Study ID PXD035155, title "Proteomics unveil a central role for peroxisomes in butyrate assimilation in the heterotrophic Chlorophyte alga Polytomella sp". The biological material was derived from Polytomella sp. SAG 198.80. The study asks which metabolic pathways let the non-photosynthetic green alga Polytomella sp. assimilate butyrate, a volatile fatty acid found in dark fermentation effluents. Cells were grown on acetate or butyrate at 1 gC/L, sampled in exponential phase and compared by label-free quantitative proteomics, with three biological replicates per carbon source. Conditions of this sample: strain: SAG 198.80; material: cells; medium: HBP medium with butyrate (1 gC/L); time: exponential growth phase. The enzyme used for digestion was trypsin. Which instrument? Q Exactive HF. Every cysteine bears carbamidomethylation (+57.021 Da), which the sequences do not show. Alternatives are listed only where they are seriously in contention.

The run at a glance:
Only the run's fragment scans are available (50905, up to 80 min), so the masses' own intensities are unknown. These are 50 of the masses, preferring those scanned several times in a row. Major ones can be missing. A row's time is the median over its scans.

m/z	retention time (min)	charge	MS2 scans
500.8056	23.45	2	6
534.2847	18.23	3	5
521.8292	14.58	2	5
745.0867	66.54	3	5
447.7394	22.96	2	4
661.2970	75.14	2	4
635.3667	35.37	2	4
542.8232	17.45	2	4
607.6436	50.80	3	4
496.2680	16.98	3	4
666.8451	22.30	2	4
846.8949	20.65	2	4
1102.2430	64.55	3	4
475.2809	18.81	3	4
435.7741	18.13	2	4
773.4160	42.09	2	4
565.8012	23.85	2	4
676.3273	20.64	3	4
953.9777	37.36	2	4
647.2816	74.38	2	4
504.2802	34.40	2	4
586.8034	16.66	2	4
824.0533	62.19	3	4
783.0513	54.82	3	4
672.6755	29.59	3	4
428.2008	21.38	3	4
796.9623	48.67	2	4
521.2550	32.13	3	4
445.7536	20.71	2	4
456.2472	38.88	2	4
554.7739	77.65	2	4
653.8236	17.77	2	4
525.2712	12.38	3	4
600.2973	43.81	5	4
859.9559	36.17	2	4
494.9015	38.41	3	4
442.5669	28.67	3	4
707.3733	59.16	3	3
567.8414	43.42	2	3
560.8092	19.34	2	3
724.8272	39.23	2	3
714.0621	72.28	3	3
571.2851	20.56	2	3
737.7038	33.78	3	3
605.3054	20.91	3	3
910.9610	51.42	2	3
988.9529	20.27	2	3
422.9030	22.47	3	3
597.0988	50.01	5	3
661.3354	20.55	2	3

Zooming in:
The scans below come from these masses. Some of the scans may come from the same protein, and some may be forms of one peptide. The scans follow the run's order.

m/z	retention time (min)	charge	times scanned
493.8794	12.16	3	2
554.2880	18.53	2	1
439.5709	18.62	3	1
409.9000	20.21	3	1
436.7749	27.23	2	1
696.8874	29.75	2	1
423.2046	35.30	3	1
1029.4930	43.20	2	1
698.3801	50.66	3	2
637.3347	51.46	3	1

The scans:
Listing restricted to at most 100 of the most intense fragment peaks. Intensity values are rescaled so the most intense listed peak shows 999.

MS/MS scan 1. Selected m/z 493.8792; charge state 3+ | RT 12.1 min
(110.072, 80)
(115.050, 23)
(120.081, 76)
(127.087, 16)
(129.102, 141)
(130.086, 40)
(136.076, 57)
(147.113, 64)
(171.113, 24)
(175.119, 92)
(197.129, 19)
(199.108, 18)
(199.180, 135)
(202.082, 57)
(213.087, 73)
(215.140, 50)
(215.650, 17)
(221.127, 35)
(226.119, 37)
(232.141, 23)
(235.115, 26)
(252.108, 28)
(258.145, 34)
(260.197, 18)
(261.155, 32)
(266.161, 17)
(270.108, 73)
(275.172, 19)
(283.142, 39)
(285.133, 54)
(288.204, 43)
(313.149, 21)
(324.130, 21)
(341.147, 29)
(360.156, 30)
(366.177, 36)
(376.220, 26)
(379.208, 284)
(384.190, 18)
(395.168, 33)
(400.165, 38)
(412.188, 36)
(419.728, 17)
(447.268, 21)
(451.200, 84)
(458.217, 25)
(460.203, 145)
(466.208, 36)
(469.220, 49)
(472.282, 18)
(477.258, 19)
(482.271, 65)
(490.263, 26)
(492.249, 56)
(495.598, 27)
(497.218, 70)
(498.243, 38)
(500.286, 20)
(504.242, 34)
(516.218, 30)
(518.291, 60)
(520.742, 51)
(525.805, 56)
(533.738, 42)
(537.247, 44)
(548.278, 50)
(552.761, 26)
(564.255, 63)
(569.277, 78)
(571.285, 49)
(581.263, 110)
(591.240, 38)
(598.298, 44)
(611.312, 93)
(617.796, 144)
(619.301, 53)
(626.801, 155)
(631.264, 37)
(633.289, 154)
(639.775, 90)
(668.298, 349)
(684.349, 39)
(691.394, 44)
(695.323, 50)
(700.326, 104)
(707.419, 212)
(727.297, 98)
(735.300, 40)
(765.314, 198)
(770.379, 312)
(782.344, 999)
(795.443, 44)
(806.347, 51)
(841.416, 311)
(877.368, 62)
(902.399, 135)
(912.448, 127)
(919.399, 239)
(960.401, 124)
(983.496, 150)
Likeliest peptide: SNPDFHNSSDFGR
Conf.: 0.99
Assignments: immonium H (110.072) | immonium F (120.081) | y1 (175.119) | b2 (202.082) | y2 (232.141) | PDF internal (360.156) | y3 (379.208) | y8-H2O++ (451.200) | y8++ (460.203) | y9++ (533.738) | y5 (581.263) | y11-NH3++ (631.264) | y11++ (639.775) | y6 (668.298) | y7-NH3 (765.314) | y7 (782.344) | y8 (919.399)

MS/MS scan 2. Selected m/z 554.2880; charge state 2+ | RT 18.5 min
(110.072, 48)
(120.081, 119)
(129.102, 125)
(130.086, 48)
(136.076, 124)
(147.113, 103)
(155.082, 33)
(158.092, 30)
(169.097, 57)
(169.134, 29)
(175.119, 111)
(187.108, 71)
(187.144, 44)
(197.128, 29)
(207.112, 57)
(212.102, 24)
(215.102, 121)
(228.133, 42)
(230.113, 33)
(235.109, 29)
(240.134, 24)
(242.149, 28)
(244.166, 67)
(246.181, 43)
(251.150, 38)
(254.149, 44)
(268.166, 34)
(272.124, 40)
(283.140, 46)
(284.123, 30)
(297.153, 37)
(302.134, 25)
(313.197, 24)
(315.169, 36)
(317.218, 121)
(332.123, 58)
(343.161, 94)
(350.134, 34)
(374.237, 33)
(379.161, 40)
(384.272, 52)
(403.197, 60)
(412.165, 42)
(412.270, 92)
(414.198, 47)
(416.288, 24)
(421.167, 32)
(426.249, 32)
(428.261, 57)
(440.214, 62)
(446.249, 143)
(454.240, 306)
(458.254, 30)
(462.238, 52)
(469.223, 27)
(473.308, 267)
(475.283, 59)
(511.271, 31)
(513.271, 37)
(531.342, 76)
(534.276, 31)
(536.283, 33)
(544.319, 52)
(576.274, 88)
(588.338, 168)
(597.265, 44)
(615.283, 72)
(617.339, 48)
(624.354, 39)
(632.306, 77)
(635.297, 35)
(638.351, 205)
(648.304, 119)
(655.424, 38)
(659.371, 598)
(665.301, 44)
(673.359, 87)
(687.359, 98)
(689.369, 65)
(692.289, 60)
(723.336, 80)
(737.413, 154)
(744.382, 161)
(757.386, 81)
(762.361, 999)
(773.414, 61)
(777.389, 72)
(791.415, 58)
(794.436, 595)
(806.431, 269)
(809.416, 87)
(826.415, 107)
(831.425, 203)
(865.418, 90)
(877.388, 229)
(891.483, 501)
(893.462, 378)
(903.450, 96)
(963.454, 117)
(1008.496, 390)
Likeliest peptide: VDSFADGVAVK
Conf.: 0.99
Assignments: immonium F (120.081) | y1-H2O (129.102) | y1-NH3 (130.086) | y1 (147.113) | a2 (187.108) | b2 (215.102) | GVA internal (228.133) | y2 (246.181) | DGV internal (272.124) | b3-H2O (284.123) | b3 (302.134) | y3 (317.218) | DSF-H2O internal (332.123) | ADGV internal (343.161) | DSF internal (350.134) | y4 (416.288) | y5 (473.308) | y6 (588.338) | y7 (659.371) | b7 (692.289) | y8 (806.431) | y9 (893.462) | y10 (1008.496)

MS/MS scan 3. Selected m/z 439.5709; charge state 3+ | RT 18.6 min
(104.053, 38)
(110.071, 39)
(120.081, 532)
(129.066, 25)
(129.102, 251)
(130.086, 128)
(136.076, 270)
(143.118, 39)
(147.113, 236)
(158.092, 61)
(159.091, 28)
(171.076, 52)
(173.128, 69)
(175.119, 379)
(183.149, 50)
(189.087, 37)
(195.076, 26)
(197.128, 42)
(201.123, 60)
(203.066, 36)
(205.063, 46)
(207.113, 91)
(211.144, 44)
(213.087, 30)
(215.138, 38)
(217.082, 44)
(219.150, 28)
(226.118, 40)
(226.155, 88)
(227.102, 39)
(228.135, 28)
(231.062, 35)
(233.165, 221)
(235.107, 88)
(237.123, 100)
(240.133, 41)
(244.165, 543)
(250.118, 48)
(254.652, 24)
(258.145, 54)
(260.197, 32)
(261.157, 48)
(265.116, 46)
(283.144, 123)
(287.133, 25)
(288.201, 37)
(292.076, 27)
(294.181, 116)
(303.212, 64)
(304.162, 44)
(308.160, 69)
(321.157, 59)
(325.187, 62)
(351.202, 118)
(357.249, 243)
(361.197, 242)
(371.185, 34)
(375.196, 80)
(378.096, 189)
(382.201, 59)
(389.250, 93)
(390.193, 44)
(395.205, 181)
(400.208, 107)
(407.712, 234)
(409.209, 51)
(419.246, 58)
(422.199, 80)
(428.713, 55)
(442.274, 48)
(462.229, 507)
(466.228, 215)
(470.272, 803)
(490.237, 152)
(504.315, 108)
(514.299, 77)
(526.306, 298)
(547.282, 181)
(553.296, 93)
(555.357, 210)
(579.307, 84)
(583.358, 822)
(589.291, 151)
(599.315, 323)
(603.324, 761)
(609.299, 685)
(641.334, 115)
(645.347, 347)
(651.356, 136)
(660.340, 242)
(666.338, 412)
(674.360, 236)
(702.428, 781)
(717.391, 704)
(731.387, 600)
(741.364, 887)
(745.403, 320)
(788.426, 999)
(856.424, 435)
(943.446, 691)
Likeliest peptide: FLISGSADHTIR
Conf.: 0.99
Assignments: immonium H (110.071) | immonium F (120.081) | y1-NH3 (158.092) | y1 (175.119) | a2 (233.165) | y4-H2O++ (254.652) | b2 (261.157) | y2 (288.201) | y3 (389.250) | y7++ (400.208) | y8++ (428.713) | y4 (526.306) | y5 (641.334) | y8 (856.424) | y9 (943.446)

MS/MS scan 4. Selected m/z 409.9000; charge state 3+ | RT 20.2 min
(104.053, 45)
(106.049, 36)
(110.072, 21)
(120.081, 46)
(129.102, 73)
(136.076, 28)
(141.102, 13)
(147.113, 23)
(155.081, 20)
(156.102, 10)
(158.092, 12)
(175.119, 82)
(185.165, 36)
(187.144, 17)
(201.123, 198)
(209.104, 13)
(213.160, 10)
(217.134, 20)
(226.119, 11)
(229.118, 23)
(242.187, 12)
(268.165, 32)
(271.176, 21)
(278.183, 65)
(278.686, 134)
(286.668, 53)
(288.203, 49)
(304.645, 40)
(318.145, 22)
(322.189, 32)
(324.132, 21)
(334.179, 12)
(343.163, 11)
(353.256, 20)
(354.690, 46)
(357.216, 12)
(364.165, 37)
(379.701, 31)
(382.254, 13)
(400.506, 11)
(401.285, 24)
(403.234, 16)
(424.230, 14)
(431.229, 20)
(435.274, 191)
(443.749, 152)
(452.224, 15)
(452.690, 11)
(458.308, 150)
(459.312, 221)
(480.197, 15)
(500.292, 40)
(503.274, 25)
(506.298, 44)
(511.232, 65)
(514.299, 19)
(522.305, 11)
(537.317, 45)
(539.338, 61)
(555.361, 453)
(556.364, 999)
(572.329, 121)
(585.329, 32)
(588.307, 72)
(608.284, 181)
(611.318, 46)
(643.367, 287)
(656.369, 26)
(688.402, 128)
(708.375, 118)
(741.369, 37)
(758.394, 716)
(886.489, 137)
Likeliest peptide: DIIKDAHFIR
Conf.: 0.99
Assignments: immonium H (110.072) | immonium F (120.081) | y1-NH3 (158.092) | y1 (175.119) | a2 (201.123) | b2 (229.118) | y2-NH3 (271.176) | y4++ (286.668) | y2 (288.203) | y5++ (322.189) | DAH internal (324.132) | IKD internal (357.216) | y6++ (379.701) | y3 (435.274) | y7++ (443.749) | KDAH internal (452.224) | y8++ (500.292) | y4 (572.329) | b5 (585.329) | y5 (643.367) | y6-NH3 (741.369) | y6 (758.394) | y7 (886.489)

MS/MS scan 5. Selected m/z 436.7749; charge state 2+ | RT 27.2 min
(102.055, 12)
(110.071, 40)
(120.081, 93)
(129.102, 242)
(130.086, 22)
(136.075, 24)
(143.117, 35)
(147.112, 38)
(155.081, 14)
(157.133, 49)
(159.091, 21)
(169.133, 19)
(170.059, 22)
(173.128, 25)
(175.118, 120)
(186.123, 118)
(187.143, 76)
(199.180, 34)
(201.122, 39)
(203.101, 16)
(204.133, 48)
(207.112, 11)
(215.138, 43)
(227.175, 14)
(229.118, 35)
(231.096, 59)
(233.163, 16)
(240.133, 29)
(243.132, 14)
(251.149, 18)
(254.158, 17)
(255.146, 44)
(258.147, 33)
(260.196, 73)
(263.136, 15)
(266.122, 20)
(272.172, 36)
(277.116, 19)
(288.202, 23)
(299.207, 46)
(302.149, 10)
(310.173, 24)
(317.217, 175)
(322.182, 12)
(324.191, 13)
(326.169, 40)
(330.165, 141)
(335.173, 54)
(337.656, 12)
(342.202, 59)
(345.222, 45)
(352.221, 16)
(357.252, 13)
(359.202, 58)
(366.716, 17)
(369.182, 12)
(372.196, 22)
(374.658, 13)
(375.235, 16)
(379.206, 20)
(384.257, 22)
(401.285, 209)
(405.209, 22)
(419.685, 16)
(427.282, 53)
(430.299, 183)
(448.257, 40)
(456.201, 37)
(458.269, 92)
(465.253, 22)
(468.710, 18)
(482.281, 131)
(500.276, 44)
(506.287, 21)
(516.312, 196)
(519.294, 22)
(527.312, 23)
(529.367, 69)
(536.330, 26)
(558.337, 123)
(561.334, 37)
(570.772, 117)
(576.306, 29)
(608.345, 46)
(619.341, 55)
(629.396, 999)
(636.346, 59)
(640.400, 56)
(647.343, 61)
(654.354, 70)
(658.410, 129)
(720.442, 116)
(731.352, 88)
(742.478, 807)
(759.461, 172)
Likeliest peptide: ITEVLGKL
Conf.: 0.99
Assignments: immonium E (102.055) | a2 (187.143) | b2 (215.138) | y2 (260.196) | y3-H2O (299.207) | y3 (317.217) | b3-H2O (326.169) | y4 (430.299) | y5 (529.367) | y6-H2O (640.400) | y6 (658.410) | y7 (759.461)

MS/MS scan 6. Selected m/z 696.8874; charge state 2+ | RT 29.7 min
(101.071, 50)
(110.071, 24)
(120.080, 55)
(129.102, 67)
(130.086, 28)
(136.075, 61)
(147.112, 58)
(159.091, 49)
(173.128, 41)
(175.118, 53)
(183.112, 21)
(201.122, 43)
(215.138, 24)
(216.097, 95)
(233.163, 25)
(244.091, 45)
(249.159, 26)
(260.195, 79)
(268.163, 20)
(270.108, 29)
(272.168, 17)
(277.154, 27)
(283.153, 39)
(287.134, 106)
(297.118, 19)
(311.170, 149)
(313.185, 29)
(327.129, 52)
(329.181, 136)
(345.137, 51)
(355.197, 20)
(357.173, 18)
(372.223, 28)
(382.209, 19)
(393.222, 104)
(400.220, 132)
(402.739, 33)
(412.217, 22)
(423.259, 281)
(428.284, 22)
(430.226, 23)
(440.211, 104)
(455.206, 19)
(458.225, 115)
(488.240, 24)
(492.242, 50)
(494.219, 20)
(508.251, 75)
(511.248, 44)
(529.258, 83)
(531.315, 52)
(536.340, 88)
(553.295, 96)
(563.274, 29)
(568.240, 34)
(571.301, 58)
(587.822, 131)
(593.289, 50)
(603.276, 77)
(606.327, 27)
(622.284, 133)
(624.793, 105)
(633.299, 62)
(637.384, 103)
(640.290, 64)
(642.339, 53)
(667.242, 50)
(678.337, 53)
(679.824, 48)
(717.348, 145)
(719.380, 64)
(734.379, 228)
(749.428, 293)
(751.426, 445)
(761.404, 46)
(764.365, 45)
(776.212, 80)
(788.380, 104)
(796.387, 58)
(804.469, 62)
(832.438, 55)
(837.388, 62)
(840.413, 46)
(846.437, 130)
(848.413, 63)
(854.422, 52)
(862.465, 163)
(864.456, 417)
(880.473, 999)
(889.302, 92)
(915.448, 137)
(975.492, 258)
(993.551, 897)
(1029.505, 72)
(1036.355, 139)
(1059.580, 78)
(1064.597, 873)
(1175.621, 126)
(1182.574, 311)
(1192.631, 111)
Likeliest peptide: LSQAIENTIYLK
Conf.: 0.99
Assignments: immonium Q (101.071) | y1-H2O (129.102) | y1-NH3 (130.086) | immonium Y (136.075) | y1 (147.112) | a2 (173.128) | b2-H2O (183.112) | b2 (201.122) | TI internal (215.138) | SQ internal (216.097) | EN internal (244.091) | IY-CO internal (249.159) | y2 (260.195) | IY internal (277.154) | SQA internal (287.134) | b3-H2O (311.170) | QAI internal (313.185) | ENT-H2O internal (327.129) | b3 (329.181) | ENT internal (345.137) | IEN internal (357.173) | a4 (372.223) | b4-H2O (382.209) | b4 (400.220) | y3 (423.259) | IENT internal (458.225) | NTIY internal (492.242) | y4 (536.340) | y10-H2O++ (587.822) | y5 (637.384) | b6 (642.339) | y6 (751.426) | b8-NH3 (840.413) | y7-H2O (862.465) | y7 (880.473) | y8 (993.551) | y9 (1064.597) | y10-NH3 (1175.621)

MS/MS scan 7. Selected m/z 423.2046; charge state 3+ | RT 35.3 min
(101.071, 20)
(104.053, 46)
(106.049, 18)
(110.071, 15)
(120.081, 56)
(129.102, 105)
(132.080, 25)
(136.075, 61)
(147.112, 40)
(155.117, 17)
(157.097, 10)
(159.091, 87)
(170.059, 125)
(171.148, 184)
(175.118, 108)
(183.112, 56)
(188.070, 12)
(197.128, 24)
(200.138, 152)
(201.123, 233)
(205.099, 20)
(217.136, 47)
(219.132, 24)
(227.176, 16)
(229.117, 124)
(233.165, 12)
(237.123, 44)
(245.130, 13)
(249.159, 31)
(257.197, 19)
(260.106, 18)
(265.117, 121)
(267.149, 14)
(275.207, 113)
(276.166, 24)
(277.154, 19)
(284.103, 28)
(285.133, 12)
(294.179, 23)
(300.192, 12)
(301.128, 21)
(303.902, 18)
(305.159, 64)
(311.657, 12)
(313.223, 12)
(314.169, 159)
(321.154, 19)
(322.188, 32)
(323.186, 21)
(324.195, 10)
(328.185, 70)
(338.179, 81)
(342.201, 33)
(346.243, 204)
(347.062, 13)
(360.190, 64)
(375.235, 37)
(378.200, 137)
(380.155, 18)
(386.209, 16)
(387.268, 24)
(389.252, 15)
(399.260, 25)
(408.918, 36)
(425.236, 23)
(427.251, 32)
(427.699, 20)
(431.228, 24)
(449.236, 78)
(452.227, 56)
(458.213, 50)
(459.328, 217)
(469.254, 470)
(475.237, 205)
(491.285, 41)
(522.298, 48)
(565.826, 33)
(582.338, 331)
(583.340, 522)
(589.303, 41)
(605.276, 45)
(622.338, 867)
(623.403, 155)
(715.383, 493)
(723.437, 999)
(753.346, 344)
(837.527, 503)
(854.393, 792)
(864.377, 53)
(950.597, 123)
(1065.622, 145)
Likeliest peptide: WNITMFHYR
Conf.: 0.99
Assignments: immonium M (104.053) | immonium H (110.071) | immonium F (120.081) | immonium Y (136.075) | immonium W (159.091) | y1 (175.118) | b2-NH3 (284.103) | b2 (301.128) | y4++ (311.657) | y2-NH3 (321.154) | y2 (338.179) | y6++ (427.699) | y3-NH3 (458.213) | y3 (475.237) | y4-NH3 (605.276) | y5 (753.346) | y6 (854.393)

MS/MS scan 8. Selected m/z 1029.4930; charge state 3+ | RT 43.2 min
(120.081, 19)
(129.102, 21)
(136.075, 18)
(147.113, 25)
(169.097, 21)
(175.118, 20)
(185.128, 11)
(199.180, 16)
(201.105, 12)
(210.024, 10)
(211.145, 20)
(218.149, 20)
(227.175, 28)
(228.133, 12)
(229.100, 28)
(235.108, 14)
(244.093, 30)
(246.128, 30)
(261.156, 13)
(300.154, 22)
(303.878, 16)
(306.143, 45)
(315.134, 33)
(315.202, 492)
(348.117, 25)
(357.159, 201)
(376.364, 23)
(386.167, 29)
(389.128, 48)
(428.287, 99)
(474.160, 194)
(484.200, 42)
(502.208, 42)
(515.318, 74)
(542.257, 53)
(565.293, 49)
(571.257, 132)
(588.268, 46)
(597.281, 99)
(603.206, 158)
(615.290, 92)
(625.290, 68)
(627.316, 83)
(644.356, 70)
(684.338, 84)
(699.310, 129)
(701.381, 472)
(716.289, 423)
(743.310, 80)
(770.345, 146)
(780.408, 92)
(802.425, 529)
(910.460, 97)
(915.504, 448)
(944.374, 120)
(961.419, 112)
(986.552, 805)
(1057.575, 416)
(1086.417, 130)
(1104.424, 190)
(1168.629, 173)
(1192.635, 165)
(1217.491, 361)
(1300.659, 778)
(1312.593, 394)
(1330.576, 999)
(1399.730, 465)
Likeliest peptide: no confident match

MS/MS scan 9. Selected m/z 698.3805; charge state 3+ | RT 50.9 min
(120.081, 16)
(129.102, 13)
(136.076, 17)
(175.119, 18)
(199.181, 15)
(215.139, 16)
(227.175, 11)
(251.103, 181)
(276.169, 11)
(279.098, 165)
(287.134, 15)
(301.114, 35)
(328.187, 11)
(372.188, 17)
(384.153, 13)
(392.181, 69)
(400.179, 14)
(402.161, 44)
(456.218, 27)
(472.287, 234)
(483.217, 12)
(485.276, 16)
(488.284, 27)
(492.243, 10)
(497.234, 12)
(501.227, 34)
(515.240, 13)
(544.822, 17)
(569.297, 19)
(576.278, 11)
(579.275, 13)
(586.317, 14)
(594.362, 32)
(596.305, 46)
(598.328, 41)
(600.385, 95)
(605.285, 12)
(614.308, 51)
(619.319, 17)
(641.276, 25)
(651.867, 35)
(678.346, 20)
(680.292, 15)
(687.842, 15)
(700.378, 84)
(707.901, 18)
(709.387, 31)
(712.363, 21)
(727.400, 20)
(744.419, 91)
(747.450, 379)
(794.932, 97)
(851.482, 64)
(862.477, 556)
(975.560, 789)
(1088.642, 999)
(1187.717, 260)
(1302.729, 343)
Likeliest peptide: none found

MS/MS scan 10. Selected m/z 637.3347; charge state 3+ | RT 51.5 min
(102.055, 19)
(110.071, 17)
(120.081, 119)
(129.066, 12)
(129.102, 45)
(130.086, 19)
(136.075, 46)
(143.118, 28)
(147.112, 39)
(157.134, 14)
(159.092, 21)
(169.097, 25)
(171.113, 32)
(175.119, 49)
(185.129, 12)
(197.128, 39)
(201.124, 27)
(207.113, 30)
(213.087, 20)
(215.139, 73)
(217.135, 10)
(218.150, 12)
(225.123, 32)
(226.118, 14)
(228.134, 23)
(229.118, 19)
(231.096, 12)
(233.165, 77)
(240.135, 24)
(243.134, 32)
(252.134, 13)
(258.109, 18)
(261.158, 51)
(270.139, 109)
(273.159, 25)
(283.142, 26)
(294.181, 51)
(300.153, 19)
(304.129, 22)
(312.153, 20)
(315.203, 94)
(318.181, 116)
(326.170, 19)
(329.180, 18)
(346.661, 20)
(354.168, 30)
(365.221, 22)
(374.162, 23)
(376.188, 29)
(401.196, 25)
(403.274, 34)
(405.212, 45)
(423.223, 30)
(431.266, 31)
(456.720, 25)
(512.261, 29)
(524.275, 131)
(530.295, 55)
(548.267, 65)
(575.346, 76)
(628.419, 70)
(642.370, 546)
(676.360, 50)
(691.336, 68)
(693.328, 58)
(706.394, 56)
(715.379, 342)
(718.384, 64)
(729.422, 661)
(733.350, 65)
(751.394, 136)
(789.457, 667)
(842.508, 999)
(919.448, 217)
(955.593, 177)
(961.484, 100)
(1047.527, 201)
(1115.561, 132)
Likeliest peptide: FLDTAIGAAGELNLTEFK
Conf.: 0.90
Assignments: immonium E (102.055) | immonium F (120.081) | y1-H2O (129.102) | y1-NH3 (130.086) | y1 (147.112) | a2 (233.165) | b2 (261.158) | y2 (294.181) | b3 (376.188) | y3-H2O (405.212) | y3 (423.223) | y4 (524.275) | b5 (548.267) | b7 (718.384) | y6 (751.394)

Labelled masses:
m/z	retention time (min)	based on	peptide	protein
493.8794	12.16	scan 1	SNPDFHNSSDFGR	Uncharacterized protein (A0A7S0VBQ4)
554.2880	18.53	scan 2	VDSFADGVAVK	Threonine dehydratase (A0A7S0YKJ5)
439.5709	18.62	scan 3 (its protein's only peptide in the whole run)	FLISGSADHTIR	Elongator complex protein 2 (A0A7S0VGX9) (rests on one peptide)
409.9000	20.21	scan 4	DIIKDAHFIR	Uncharacterized protein (A0A7S0VBQ4)
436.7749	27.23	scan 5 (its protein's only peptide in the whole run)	ITEVLGKL	Thioredoxin domain-containing protein (A0A7S0YU48) (rests on one peptide)
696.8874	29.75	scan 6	LSQAIENTIYLK	Threonine dehydratase (A0A7S0YKJ5)
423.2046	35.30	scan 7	WNITMFHYR	Threonine dehydratase (A0A7S0YKJ5)
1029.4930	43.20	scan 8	unknown	-
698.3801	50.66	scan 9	unknown	-
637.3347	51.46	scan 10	FLDTAIGAAGELNLTEFK	Threonine dehydratase (A0A7S0YKJ5)

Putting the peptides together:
- Scans 1 and 4: 2 peptides of Uncharacterized protein (PPAR00522_LOCUS17921, A0A7S0VBQ4, Polytomella parva). These scans cover residues 164-173 and 212-224 of its 317 residues.
- Scans 2, 6, 7 and 10: 4 peptides of Threonine dehydratase (PPAR00522_LOCUS15171, A0A7S0YKJ5, Polytomella parva). These scans cover residues 134-145, 332-342, 452-469 and 563-571 of its 622 residues.